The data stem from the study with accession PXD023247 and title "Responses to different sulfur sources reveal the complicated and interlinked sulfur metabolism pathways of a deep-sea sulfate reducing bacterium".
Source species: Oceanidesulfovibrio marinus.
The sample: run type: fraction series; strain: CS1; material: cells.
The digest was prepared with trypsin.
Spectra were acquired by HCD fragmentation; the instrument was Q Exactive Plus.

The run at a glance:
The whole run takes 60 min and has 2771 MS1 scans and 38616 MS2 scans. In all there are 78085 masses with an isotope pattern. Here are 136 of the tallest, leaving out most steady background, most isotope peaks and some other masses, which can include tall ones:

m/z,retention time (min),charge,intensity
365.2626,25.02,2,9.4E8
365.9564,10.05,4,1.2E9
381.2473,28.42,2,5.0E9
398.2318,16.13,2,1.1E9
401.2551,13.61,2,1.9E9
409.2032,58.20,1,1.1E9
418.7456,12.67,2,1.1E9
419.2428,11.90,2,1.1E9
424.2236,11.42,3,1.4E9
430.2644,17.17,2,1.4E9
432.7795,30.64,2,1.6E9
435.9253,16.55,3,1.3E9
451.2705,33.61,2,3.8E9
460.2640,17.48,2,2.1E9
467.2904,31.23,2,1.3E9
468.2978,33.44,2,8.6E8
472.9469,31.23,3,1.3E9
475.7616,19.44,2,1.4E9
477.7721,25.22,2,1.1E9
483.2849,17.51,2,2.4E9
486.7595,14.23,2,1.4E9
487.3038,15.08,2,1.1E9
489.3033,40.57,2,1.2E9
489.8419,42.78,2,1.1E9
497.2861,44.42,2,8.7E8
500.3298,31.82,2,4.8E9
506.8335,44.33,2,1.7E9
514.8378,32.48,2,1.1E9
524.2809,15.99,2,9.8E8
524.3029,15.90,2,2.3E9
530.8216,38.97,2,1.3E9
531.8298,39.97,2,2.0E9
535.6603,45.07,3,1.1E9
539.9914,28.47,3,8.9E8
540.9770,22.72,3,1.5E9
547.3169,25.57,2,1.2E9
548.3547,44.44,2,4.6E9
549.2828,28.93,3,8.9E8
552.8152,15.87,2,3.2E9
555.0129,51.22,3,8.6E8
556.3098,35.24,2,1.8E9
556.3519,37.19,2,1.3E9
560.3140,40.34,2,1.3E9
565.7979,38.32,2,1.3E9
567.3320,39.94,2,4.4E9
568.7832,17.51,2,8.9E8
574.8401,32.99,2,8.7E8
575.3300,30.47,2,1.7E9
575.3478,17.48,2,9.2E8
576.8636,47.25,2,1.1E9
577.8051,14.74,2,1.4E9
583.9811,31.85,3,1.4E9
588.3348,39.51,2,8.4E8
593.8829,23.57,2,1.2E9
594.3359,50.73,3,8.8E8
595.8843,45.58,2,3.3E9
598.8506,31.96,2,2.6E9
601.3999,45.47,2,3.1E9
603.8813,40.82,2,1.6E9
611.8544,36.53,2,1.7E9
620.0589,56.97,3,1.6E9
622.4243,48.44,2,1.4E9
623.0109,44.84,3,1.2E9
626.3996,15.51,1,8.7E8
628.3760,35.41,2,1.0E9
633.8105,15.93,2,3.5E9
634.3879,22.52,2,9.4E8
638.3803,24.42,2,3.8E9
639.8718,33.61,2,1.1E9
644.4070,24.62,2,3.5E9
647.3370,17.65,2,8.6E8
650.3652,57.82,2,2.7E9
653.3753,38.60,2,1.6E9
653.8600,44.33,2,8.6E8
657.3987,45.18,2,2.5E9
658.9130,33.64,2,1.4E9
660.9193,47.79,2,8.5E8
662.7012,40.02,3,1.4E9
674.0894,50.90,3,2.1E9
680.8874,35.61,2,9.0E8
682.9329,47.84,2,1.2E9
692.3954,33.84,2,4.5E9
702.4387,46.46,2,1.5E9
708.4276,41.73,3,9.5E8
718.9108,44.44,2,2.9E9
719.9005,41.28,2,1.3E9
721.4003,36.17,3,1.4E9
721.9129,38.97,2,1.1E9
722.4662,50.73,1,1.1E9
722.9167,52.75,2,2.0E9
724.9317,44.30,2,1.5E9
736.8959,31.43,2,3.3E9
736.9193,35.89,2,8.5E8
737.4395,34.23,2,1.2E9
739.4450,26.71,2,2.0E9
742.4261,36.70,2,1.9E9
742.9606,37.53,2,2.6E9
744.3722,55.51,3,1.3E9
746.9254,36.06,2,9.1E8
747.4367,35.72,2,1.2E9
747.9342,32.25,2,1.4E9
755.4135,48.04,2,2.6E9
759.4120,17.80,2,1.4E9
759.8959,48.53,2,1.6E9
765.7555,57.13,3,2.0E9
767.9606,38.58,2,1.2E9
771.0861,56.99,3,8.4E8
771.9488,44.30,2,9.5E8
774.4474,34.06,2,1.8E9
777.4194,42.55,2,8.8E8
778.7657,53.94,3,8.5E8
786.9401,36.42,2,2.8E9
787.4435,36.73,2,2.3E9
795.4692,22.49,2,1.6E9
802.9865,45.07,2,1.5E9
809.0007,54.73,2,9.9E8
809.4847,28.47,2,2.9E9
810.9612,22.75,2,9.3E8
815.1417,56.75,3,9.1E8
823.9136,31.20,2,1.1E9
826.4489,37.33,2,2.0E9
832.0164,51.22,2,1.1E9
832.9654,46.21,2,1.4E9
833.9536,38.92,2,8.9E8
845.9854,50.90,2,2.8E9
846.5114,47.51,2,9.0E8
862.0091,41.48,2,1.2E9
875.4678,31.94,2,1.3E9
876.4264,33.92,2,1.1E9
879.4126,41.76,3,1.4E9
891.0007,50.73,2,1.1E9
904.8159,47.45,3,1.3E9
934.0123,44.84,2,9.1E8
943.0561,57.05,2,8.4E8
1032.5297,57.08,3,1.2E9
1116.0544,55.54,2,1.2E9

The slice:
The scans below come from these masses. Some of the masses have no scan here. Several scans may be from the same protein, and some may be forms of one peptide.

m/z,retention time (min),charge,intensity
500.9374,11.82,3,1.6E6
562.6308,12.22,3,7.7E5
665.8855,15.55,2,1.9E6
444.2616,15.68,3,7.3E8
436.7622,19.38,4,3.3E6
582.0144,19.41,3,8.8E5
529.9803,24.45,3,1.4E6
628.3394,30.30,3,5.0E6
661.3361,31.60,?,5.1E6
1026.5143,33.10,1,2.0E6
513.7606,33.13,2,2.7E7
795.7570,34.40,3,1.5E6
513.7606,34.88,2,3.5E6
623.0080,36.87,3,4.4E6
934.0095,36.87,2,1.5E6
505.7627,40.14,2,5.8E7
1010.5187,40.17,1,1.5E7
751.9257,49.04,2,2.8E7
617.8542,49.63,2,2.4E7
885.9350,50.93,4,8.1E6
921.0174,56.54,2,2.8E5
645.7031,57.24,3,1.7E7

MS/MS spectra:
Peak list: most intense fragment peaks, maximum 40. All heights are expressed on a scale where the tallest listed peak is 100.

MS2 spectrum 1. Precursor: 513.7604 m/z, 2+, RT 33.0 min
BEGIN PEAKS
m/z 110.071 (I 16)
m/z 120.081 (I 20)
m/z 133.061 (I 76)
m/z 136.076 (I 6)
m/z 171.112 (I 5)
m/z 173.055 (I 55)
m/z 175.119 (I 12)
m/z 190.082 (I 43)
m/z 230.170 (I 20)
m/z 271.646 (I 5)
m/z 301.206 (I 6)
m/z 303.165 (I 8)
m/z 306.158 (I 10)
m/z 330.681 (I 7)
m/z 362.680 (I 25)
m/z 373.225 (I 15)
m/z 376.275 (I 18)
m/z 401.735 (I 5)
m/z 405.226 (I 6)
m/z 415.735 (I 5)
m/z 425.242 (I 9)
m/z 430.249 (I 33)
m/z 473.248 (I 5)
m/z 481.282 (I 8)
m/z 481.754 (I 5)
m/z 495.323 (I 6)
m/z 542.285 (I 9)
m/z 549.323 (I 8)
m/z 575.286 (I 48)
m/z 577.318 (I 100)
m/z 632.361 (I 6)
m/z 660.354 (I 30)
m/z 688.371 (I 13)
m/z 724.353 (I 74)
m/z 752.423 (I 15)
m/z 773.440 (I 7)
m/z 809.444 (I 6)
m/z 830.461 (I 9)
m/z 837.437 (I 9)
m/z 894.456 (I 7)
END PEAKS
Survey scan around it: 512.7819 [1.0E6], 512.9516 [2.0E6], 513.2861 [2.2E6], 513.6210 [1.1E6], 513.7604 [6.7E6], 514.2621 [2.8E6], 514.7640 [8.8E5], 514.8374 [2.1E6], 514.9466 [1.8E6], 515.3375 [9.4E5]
Leading candidate: [TMT6plex]-AEFM[Oxidation]LGN, very high
Matched peaks: 120.081 immonium F; 133.061 y1; 171.112 internal LG; 173.055 y2-17; 190.082 y2; 230.170 intact tag; 301.206 b1; 303.165 y3; 430.249 b2; 549.323 a3; 577.318 b3; 660.354 b4-64; 724.353 b4; 773.440 b5-64; 809.444 a5; 830.461 b6-64; 837.437 b5; 894.456 b6

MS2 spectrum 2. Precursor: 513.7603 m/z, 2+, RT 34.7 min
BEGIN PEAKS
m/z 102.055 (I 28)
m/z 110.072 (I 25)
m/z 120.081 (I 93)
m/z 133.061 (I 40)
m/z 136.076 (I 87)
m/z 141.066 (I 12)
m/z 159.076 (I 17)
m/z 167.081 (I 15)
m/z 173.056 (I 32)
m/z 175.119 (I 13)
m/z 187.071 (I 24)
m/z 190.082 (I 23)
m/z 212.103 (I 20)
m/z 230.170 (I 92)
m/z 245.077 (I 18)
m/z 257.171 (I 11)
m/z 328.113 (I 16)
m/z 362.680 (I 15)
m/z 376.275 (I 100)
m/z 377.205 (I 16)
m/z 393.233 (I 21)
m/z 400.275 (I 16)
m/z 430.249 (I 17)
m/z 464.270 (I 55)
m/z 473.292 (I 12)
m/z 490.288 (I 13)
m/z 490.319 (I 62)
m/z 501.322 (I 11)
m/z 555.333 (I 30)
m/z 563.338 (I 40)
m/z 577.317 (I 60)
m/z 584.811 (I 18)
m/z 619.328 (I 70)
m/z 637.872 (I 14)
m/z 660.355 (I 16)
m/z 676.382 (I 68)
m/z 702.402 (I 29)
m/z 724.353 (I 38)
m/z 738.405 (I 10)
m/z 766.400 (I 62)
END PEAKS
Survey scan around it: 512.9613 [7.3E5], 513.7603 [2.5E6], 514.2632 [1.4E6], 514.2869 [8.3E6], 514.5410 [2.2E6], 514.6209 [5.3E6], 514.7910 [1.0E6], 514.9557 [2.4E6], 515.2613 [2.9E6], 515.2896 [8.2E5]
The same precursor as scan 1, but 2 min later. Recurring here: that scan's b2, b3, b4, y1 and y2.
Leading candidate: [TMT6plex]-AEFM[Oxidation]LGN, very high
Matched peaks: 102.055 immonium E; 120.081 immonium F; 133.061 y1; 173.056 y2-17; 190.082 y2; 230.170 intact tag; 430.249 b2; 577.317 b3; 660.355 b4-64; 724.353 b4

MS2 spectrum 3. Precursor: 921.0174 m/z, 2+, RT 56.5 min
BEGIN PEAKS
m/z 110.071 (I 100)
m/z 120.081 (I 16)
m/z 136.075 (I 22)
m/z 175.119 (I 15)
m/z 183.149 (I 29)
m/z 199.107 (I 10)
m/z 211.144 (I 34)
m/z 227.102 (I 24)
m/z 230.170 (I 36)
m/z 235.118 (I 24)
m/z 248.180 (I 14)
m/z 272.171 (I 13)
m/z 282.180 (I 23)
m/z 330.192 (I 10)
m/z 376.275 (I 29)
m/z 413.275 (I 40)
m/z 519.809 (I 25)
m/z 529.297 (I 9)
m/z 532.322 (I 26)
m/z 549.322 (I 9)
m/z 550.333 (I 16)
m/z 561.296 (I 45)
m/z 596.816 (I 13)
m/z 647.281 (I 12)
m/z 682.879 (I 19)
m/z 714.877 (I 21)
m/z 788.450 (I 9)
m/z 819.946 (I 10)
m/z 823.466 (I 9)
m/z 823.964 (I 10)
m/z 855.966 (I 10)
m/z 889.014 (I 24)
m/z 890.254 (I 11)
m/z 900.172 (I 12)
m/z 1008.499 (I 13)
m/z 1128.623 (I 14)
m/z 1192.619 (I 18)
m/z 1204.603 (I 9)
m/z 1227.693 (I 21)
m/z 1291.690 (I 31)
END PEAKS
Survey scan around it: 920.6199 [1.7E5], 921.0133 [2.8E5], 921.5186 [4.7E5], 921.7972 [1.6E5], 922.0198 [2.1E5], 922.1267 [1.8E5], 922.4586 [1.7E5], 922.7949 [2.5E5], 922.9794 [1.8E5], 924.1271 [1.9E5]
Leading candidate: [TMT6plex]-AEFM[Oxidation]LGNIAVHPLAL, moderate
Matched peaks: 110.071 immonium H; 120.081 immonium F; 230.170 intact tag; 282.180 internal PLA; 413.275 y4; 549.322 a3; 550.333 y5; 714.877 b11^2; 819.946 b13^2; 889.014 p-64^2; 1008.499 b7; 1128.623 b9-64; 1192.619 b9; 1227.693 b10-64; 1291.690 b10

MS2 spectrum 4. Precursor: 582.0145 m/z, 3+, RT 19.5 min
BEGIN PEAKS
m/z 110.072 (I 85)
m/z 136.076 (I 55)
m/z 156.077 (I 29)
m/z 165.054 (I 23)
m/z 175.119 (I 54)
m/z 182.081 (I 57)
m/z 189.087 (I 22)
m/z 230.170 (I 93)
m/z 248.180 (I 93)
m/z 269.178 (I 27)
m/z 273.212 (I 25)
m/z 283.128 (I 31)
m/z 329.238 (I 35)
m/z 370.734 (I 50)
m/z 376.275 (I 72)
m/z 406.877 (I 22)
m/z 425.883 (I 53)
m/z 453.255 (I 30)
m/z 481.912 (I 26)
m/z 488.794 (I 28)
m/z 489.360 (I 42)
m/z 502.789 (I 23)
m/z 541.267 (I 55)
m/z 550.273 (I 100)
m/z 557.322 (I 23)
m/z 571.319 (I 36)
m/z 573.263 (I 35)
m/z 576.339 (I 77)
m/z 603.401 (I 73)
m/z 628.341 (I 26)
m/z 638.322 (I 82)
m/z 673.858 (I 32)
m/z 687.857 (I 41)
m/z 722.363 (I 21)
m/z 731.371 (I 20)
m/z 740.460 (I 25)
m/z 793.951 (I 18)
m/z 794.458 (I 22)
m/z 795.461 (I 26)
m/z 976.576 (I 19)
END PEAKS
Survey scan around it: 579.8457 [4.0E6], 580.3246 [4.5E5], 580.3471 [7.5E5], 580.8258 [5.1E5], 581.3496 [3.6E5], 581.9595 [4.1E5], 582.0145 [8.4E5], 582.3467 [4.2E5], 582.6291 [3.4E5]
Leading candidate: [TMT6plex]-RYVEQVHNLK[TMT6plex], very high
Matched peaks: 110.072 immonium H; 136.076 immonium Y; 230.170 intact tag; 370.734 y4^2; 376.275 y1; 453.255 b5^2; 489.360 y2; 502.789 b6^2; 571.319 b7^2; 576.339 p-17^3; 603.401 y3; 628.341 b8^2; 740.460 y4

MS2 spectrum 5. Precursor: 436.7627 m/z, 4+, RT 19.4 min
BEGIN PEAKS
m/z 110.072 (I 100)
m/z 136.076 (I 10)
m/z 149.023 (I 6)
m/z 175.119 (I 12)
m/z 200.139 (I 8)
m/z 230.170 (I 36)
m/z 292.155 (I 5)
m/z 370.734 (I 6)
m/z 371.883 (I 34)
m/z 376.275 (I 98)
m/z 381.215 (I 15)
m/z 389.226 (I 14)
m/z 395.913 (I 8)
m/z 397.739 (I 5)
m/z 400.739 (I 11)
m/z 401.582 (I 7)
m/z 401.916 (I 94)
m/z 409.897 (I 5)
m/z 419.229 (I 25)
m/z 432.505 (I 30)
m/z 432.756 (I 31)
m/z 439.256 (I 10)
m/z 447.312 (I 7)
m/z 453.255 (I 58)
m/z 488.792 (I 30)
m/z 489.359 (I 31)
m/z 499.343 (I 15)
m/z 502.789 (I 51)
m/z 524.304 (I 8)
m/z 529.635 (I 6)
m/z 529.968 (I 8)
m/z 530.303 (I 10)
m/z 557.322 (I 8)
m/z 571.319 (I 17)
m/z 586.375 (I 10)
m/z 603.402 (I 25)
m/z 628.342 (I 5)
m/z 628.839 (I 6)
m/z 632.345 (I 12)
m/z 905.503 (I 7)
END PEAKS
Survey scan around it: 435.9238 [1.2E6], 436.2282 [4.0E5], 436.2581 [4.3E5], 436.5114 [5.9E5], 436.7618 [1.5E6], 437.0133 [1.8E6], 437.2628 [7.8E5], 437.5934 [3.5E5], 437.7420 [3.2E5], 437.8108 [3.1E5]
Same neutral mass as scan 4, in a different charge state and at about the same time. Recurring here: that scan's b5^2, b6^2, b7^2, b8^2, y1, y2, y3 and y4^2.
Leading candidate: [TMT6plex]-RYVEQVHNLK[TMT6plex], very high
Matched peaks: 110.072 immonium H; 136.076 immonium Y; 230.170 intact tag; 370.734 y4^2; 376.275 y1; 381.215 b7^3; 389.226 b4^2; 419.229 b8^3; 432.505 p-17^4; 432.756 p-17^4 13C; 453.255 b5^2; 489.359 y2; 502.789 b6^2; 571.319 b7^2; 586.375 y3-17; 603.402 y3; 628.342 b8^2; 628.839 b8^2 13C; 905.503 b5

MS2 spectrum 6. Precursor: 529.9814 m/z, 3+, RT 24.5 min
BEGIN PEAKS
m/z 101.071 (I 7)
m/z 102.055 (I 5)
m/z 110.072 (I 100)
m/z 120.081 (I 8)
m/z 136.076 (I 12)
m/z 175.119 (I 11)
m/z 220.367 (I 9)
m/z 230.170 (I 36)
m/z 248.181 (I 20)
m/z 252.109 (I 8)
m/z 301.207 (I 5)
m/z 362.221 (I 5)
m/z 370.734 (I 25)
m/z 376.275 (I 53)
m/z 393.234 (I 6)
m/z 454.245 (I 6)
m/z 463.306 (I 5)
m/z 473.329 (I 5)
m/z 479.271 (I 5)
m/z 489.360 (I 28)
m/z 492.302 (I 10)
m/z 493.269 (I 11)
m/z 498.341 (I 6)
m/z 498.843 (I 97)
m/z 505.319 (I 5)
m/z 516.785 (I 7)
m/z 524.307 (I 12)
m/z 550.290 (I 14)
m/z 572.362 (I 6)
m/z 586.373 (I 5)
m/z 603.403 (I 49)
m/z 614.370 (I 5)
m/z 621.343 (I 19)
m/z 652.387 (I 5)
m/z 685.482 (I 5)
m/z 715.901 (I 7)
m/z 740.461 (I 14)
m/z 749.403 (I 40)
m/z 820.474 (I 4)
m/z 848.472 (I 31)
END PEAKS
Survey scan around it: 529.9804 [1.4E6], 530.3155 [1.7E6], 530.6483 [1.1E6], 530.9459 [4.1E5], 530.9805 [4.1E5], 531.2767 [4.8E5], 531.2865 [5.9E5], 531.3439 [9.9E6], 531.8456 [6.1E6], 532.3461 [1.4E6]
Against scan 4, the neutral mass is about 156.10 Da lighter. Recurring here: scan 4's y1, y2, y3, y4 and y4^2. Moved by the same mass, divided by the ion's charge: that scan's b7^2 to 493.269 (b6^2 here), b8^2 to 550.290 (b7^2 here).
Leading candidate: [TMT6plex]-YVEQVHNLK[TMT6plex], very high
Matched peaks: 101.071 immonium Q; 102.055 immonium E; 110.072 immonium H; 136.076 immonium Y; 230.170 intact tag; 252.109 internal HN; 362.221 y4-17^2; 370.734 y4^2; 376.275 y1; 393.234 b1; 489.360 y2; 492.302 b2; 493.269 b6^2; 524.307 p-17^3; 550.290 b7^2; 586.373 y3-17; 603.403 y3; 621.343 b3; 740.461 y4; 749.403 b4; 820.474 a5; 848.472 b5

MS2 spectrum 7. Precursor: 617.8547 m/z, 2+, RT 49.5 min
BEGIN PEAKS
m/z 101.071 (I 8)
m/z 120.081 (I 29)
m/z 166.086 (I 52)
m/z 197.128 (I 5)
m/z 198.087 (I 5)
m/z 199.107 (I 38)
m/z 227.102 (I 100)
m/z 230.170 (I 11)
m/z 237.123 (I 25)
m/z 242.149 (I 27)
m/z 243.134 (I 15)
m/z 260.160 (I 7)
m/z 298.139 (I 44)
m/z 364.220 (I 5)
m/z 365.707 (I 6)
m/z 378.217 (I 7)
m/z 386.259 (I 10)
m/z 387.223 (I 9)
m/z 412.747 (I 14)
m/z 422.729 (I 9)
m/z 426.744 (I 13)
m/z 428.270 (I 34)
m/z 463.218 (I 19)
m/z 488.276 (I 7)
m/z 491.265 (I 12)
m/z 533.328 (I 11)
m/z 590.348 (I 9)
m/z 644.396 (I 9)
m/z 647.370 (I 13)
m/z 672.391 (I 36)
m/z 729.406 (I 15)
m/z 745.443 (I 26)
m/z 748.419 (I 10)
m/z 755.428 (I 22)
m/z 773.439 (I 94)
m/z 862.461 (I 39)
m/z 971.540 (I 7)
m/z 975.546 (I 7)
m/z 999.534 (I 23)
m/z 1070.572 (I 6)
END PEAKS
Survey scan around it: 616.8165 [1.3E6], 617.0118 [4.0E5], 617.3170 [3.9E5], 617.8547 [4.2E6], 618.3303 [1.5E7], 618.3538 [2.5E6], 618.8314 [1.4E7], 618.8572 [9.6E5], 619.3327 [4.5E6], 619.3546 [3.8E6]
Leading candidate: [TMT6plex]-GVFGGTNLQL, very high
Matched peaks: 101.071 immonium Q; 120.081 immonium F; 230.170 intact tag; 242.149 y2-18; 243.134 y2-17; 260.160 y2; 386.259 b2; 533.328 b3; 590.348 b4; 647.370 b5; 748.419 b6; 862.461 b7; 975.546 b8

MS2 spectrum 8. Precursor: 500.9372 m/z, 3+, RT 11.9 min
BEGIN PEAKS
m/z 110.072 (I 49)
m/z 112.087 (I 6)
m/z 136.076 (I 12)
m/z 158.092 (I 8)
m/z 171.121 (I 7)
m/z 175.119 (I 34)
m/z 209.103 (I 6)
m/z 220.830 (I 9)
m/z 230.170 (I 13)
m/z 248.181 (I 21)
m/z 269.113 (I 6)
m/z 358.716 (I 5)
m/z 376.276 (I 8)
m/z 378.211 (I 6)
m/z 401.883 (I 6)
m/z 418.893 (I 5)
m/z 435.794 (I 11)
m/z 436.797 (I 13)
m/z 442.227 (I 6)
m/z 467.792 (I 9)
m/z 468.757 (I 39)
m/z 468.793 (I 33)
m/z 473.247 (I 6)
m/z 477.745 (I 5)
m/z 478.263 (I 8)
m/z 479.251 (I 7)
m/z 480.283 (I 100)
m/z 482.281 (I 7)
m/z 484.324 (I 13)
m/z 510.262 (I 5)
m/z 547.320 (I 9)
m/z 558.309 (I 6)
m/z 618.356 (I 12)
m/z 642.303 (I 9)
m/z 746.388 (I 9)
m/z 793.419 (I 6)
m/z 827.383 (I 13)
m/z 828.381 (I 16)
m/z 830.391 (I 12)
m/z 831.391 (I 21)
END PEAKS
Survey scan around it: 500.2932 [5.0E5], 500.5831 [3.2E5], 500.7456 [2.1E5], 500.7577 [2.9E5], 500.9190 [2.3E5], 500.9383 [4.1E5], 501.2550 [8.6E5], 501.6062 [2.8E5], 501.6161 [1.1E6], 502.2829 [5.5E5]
Leading candidate: [TMT6plex]-VGGDTSHAAITSR, moderate
Matched peaks: 110.072 immonium H; 112.087 immonium R-17; 158.092 y1-17; 175.119 y1; 230.170 intact tag; 378.211 y7^2; 442.227 b7^2; 477.745 b8^2; 547.320 y5; 558.309 b4; 618.356 y6; 746.388 b6

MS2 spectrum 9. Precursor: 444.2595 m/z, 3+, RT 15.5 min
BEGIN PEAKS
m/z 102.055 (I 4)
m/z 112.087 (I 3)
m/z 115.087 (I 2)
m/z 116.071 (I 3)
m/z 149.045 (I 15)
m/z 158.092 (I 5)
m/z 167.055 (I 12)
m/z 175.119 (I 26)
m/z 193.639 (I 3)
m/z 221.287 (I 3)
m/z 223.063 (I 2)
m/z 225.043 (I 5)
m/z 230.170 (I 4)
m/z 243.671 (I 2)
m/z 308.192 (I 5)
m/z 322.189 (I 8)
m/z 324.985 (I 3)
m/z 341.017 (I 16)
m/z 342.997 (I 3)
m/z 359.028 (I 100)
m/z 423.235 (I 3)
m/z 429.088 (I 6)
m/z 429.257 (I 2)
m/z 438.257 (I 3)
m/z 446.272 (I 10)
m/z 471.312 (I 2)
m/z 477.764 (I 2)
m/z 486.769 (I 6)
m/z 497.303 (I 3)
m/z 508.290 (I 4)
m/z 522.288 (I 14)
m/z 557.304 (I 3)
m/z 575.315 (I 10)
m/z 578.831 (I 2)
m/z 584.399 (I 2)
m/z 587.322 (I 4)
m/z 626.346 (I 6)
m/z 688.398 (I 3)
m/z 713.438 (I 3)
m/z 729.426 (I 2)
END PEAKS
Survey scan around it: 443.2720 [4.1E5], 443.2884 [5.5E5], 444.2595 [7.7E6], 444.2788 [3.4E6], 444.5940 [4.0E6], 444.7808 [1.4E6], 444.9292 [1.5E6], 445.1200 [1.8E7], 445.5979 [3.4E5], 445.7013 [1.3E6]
Leading candidate: [TMT6plex]-RQEIESAIR, very high
Matched peaks: 102.055 immonium E; 112.087 immonium R-17; 158.092 y1-17; 175.119 y1; 193.639 b1^2; 230.170 intact tag; 322.189 b3^2; 438.257 p-18^3; 446.272 y4; 477.764 b6-18^2; 486.769 b6^2; 497.303 b2-17; 522.288 b7^2; 557.304 y5-18; 575.315 y5; 578.831 b8^2; 626.346 b3-17; 688.398 y6

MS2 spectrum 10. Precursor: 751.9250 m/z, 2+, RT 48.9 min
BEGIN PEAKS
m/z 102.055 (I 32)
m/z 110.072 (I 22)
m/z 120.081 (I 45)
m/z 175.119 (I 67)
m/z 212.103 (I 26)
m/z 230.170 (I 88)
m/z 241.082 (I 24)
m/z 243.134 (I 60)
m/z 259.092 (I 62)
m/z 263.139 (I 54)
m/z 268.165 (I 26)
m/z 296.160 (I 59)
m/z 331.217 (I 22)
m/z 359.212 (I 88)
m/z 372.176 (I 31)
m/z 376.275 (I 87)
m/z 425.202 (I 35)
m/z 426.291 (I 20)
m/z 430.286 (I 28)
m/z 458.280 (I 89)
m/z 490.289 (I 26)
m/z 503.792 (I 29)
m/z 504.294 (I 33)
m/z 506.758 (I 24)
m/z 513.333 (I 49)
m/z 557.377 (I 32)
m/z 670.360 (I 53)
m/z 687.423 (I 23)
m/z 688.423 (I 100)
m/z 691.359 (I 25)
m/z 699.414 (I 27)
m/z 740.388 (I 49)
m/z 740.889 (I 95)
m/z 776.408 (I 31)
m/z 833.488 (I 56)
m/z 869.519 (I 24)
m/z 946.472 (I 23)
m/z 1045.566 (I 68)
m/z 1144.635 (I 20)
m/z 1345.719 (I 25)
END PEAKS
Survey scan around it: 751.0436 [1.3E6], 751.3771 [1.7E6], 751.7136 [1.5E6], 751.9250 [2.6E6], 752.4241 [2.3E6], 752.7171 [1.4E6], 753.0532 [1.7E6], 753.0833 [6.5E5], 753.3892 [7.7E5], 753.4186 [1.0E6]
Leading candidate: [TMT6plex]-EVPDFEVGLLR, very high
Matched peaks: 102.055 immonium E; 120.081 immonium F; 175.119 y1; 230.170 intact tag; 331.217 a1; 359.212 b1; 430.286 a2; 458.280 b2; 557.377 y5; 670.360 b4; 833.488 y7; 946.472 b6; 1045.566 y9; 1144.635 y10

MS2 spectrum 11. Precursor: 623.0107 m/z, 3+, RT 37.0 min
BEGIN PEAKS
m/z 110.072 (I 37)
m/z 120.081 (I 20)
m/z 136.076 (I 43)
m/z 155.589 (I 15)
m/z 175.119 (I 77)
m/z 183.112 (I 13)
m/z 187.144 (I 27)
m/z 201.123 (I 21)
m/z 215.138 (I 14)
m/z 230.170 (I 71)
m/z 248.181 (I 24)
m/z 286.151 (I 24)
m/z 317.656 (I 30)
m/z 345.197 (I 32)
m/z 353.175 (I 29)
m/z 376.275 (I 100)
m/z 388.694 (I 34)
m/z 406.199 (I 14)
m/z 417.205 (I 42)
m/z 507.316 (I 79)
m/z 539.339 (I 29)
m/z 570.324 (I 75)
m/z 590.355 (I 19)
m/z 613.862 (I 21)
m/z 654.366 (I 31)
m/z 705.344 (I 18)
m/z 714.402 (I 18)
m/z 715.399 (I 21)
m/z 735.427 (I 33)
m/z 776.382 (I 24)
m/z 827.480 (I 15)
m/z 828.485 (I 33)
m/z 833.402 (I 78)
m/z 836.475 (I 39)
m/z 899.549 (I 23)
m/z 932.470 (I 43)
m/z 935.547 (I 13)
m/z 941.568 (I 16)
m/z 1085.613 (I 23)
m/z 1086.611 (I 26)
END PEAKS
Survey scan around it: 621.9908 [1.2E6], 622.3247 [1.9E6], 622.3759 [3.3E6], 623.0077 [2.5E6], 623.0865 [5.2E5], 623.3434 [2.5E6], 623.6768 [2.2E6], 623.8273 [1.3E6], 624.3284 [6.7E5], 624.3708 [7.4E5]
Leading candidate: [TMT6plex]-EQM[Oxidation]AAGVVTLDMK[TMT6plex], very high
Matched peaks: 230.170 intact tag; 376.275 y1; 507.316 y2; 705.344 b4; 735.427 y4; 776.382 b5; 833.402 b6; 836.475 y5; 932.470 b7; 935.547 y6

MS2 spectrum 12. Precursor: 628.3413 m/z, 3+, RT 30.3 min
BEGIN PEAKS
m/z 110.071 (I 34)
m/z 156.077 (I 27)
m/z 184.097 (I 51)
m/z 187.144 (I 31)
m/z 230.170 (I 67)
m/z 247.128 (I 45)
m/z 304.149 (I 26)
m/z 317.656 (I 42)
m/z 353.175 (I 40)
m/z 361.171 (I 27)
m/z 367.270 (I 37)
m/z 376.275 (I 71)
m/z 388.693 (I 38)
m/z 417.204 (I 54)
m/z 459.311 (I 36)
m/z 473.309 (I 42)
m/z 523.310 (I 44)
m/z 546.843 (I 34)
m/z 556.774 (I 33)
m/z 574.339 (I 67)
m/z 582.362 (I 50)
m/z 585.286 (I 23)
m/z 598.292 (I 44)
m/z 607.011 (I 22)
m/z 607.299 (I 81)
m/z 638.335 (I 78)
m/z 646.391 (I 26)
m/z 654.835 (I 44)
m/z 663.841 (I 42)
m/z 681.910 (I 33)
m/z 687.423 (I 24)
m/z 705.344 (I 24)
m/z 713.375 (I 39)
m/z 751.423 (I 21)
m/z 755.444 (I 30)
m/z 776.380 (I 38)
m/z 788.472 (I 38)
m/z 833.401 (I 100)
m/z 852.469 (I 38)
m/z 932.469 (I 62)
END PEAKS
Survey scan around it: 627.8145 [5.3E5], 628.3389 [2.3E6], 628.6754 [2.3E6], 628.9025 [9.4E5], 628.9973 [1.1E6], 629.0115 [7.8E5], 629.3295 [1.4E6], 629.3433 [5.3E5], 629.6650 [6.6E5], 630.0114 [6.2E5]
Against scan 11, this peptide measures about 15.99 Da heavier. The peaks in common include that scan's b4, b5, b6, b7 and y1. Shifted by that mass: that scan's y2 to 523.310, y4 to 751.423, y5 to 852.469.
Leading candidate: [TMT6plex]-EQM[Oxidation]AAGVVTLDM[Oxidation]K[TMT6plex], very high
Matched peaks: 230.170 intact tag; 376.275 y1; 459.311 y2-64; 523.310 y2; 574.339 y3-64; 638.335 y3; 687.423 y4-64; 705.344 b4; 751.423 y4; 776.380 b5; 788.472 y5-64; 833.401 b6; 852.469 y5; 932.469 b7

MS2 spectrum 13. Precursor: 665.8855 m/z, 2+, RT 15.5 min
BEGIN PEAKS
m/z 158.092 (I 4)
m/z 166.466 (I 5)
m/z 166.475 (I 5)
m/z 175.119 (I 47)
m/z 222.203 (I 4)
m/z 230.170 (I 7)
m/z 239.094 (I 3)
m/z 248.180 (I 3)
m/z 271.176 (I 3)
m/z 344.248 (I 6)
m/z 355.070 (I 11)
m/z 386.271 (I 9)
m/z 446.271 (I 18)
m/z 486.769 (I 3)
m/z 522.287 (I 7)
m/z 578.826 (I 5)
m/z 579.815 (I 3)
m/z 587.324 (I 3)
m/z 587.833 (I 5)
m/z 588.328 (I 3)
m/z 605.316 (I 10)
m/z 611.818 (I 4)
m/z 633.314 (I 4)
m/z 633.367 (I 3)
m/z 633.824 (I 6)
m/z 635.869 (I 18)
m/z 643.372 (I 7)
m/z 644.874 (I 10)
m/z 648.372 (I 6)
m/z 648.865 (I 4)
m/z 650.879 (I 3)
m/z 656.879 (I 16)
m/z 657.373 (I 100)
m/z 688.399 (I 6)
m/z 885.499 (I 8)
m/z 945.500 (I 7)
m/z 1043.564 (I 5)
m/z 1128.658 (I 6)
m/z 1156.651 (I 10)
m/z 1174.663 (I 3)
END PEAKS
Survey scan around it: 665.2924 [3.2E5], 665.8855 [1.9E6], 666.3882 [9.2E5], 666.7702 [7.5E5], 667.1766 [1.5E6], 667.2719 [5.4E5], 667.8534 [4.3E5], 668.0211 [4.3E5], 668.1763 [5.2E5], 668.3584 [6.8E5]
The same neutral mass as scan 9, at another charge and at about the same time. Recurring here: scan 9's b6^2, b7^2, b8^2, y1, y4 and y6.
Leading candidate: [TMT6plex]-RQEIESAIR, very high
Matched peaks: 158.092 y1-17; 175.119 y1; 230.170 intact tag; 271.176 y2-17; 386.271 b1; 446.271 y4; 486.769 b6^2; 522.287 b7^2; 578.826 b8^2; 643.372 b3; 656.879 p-18^2; 657.373 p-17^2; 688.399 y6; 885.499 b5; 945.500 y8; 1043.564 b7; 1128.658 a8; 1156.651 b8

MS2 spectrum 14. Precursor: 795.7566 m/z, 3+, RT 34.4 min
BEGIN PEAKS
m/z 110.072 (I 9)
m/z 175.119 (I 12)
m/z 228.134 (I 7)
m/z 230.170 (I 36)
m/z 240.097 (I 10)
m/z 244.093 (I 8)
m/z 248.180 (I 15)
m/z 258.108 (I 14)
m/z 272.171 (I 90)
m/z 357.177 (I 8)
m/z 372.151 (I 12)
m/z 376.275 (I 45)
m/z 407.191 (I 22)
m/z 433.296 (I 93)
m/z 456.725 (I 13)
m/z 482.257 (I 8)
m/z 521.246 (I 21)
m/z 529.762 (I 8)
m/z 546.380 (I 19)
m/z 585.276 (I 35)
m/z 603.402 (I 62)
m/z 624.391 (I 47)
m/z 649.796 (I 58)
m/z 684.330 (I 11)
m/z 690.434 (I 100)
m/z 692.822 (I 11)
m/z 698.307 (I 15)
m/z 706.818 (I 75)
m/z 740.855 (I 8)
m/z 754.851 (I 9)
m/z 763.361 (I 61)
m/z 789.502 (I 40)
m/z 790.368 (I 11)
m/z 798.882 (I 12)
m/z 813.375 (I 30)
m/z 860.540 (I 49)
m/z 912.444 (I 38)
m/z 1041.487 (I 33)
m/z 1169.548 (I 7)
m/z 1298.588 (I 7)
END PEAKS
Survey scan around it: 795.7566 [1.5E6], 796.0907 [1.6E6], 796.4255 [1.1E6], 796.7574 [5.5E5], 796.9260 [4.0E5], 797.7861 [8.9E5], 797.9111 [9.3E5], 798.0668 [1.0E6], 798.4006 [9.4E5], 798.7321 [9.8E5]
Leading candidate: [TMT6plex]-HDMAEVEQENIAVSGLGK[TMT6plex], very high
Matched peaks: 110.072 immonium H; 228.134 internal NI; 230.170 intact tag; 240.097 internal EQ-18; 244.093 internal EN; 258.108 internal EQ; 357.177 internal VEQ; 372.151 internal QEN; 376.275 y1; 407.191 b5^2; 433.296 y2; 456.725 b6^2; 482.257 b2; 521.246 b7^2; 546.380 y3; 585.276 b8^2; 603.402 y4; 649.796 b9^2; 684.330 b4; 690.434 y5; 698.307 b10-17^2; 706.818 b10^2; 754.851 b11-17^2; 763.361 b11^2; 789.502 y6; 790.368 b12-17^2; 798.882 b12^2; 813.375 b5; 860.540 y7; 912.444 b6; 1041.487 b7; 1169.548 b8; 1298.588 b9

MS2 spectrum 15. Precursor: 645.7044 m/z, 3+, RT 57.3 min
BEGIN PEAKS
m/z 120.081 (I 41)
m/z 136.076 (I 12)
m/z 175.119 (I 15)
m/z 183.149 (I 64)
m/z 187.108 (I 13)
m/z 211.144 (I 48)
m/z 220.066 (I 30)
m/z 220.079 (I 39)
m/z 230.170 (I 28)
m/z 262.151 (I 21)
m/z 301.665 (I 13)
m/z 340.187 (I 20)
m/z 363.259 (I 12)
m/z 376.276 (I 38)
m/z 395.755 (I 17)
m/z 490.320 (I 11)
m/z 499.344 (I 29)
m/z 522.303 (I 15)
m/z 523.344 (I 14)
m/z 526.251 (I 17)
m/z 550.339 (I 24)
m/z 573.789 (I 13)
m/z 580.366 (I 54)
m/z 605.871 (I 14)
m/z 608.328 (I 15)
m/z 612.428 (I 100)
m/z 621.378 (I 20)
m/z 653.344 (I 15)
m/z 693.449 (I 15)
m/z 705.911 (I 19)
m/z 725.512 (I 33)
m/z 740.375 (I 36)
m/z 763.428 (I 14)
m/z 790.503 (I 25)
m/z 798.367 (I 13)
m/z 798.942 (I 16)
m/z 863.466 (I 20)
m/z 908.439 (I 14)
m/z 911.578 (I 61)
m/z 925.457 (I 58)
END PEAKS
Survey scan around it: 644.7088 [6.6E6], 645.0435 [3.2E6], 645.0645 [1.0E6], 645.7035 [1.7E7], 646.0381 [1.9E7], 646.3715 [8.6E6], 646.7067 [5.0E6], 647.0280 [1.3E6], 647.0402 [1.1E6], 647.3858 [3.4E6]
Leading candidate: [TMT6plex]-VGLILADVGQSMFLSR, very high
Matched peaks: 120.081 immonium F; 175.119 y1; 230.170 intact tag; 262.151 y2; 499.344 b3; 522.303 y4; 612.428 b4; 653.344 y5; 725.512 b5; 740.375 y6; 911.578 b7; 925.457 y8

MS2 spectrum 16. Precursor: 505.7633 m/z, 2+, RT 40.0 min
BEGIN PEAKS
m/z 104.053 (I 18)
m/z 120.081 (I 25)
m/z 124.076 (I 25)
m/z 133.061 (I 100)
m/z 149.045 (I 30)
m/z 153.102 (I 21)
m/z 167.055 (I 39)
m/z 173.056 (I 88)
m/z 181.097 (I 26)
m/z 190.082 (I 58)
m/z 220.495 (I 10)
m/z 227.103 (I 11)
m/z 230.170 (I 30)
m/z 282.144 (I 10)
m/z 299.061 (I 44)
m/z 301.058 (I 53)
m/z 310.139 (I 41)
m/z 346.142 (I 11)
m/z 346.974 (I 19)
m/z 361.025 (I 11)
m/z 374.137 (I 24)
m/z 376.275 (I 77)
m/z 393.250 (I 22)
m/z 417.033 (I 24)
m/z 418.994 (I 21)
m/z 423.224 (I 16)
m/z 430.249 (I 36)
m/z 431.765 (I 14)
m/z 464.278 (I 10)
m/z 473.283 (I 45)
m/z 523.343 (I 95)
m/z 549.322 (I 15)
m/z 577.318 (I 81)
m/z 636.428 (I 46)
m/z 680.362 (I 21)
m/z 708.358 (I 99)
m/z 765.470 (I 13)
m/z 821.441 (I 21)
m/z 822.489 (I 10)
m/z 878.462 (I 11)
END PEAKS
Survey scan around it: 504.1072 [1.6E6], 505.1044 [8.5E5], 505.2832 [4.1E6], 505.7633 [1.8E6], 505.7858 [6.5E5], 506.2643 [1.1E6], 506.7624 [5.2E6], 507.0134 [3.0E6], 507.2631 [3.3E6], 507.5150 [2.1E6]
Against scan 2, the neutral mass is about 15.99 Da lighter. Shared peaks include scan 2's b2, b3, y1 and y2. Shifted by that mass: that scan's b4 to 708.358.
Leading candidate: [TMT6plex]-AEFMLGN, high
Matched peaks: 104.053 immonium M; 120.081 immonium F; 133.061 y1; 173.056 y2-17; 190.082 y2; 230.170 intact tag; 430.249 b2; 549.322 a3; 577.318 b3; 680.362 a4; 708.358 b4; 821.441 b5; 878.462 b6

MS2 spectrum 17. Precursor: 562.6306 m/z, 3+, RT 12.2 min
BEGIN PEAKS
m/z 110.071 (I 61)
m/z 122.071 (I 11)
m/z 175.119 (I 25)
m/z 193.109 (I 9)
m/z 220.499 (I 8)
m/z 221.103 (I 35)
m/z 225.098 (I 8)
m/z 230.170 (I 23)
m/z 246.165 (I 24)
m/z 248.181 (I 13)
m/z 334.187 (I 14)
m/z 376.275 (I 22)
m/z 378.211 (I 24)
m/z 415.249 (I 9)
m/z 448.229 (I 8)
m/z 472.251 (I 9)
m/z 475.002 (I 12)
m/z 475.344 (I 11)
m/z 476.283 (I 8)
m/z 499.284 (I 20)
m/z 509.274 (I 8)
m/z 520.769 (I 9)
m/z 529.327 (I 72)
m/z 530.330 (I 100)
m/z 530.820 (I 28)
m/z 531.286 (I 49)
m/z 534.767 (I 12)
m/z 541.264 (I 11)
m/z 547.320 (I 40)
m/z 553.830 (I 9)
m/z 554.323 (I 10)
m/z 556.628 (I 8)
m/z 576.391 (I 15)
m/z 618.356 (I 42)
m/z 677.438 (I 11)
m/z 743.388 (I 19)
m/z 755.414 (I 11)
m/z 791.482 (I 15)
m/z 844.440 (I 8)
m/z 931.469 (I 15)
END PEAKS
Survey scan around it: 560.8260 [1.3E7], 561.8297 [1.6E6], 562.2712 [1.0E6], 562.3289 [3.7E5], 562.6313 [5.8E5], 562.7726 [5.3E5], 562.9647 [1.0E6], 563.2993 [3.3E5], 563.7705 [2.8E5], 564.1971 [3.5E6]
Leading candidate: [TMT6plex]-ANVGGDTSHAAITSR, very high
Matched peaks: 110.071 immonium H; 175.119 y1; 230.170 intact tag; 378.211 y7^2; 415.249 b2; 472.251 y9^2; 476.283 y4; 534.767 b9^2; 547.320 y5; 556.628 p-18^3; 618.356 y6; 743.388 b6; 755.414 y7; 844.440 b7; 931.469 b8

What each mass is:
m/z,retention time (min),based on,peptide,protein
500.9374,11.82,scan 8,[TMT6plex]-VGGDTSHAAITSR (uncertain),"Phosphoenolpyruvate synthase (A0A6P1ZK04), if the peptide is right"
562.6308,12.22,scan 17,[TMT6plex]-ANVGGDTSHAAITSR,Phosphoenolpyruvate synthase (A0A6P1ZK04)
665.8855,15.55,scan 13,[TMT6plex]-RQEIESAIR,Phosphoenolpyruvate synthase (A0A6P1ZK04)
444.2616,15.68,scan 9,[TMT6plex]-RQEIESAIR,Phosphoenolpyruvate synthase (A0A6P1ZK04)
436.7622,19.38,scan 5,[TMT6plex]-RYVEQVHNLK[TMT6plex],Phosphoenolpyruvate synthase (A0A6P1ZK04)
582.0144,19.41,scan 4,[TMT6plex]-RYVEQVHNLK[TMT6plex],Phosphoenolpyruvate synthase (A0A6P1ZK04)
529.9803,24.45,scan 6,[TMT6plex]-YVEQVHNLK[TMT6plex],Phosphoenolpyruvate synthase (A0A6P1ZK04)
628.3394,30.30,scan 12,[TMT6plex]-EQM[Oxidation]AAGVVTLDM[Oxidation]K[TMT6plex],Phosphoenolpyruvate synthase (A0A6P1ZK04)
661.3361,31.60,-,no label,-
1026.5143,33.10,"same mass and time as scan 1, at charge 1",[TMT6plex]-AEFM[Oxidation]LGN,Phosphoenolpyruvate synthase (A0A6P1ZK04)
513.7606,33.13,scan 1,[TMT6plex]-AEFM[Oxidation]LGN,Phosphoenolpyruvate synthase (A0A6P1ZK04)
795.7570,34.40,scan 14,[TMT6plex]-HDMAEVEQENIAVSGLGK[TMT6plex],Phosphoenolpyruvate synthase (A0A6P1ZK04)
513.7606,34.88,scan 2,[TMT6plex]-AEFM[Oxidation]LGN,Phosphoenolpyruvate synthase (A0A6P1ZK04)
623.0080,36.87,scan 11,[TMT6plex]-EQM[Oxidation]AAGVVTLDMK[TMT6plex],Phosphoenolpyruvate synthase (A0A6P1ZK04)
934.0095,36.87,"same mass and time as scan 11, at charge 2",[TMT6plex]-EQM[Oxidation]AAGVVTLDMK[TMT6plex],Phosphoenolpyruvate synthase (A0A6P1ZK04)
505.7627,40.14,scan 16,[TMT6plex]-AEFMLGN,Phosphoenolpyruvate synthase (A0A6P1ZK04)
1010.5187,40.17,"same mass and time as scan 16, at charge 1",[TMT6plex]-AEFMLGN,Phosphoenolpyruvate synthase (A0A6P1ZK04)
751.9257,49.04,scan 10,[TMT6plex]-EVPDFEVGLLR,Phosphoenolpyruvate synthase (A0A6P1ZK04)
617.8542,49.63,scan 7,[TMT6plex]-GVFGGTNLQL,Phosphoenolpyruvate synthase (A0A6P1ZK04)
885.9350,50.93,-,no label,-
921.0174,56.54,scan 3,[TMT6plex]-AEFM[Oxidation]LGNIAVHPLAL (uncertain),"Phosphoenolpyruvate synthase (A0A6P1ZK04), if the peptide is right"
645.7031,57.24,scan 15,[TMT6plex]-VGLILADVGQSMFLSR,Phosphoenolpyruvate synthase (A0A6P1ZK04)

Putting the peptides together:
- Scans 1, 2, 4, 5, 6, 7, 9, 10, 11, 12, 13, 14, 15, 16 and 17: 10 peptides of Phosphoenolpyruvate synthase (DQK91_06945, A0A6P1ZK04). These scans cover residues 529-543, 602-617, 620-637, 674-686, 778-786, 920-929, 945-954 and 1072-1089 of its 1201 residues. Scans 3 and 8 may belong here too.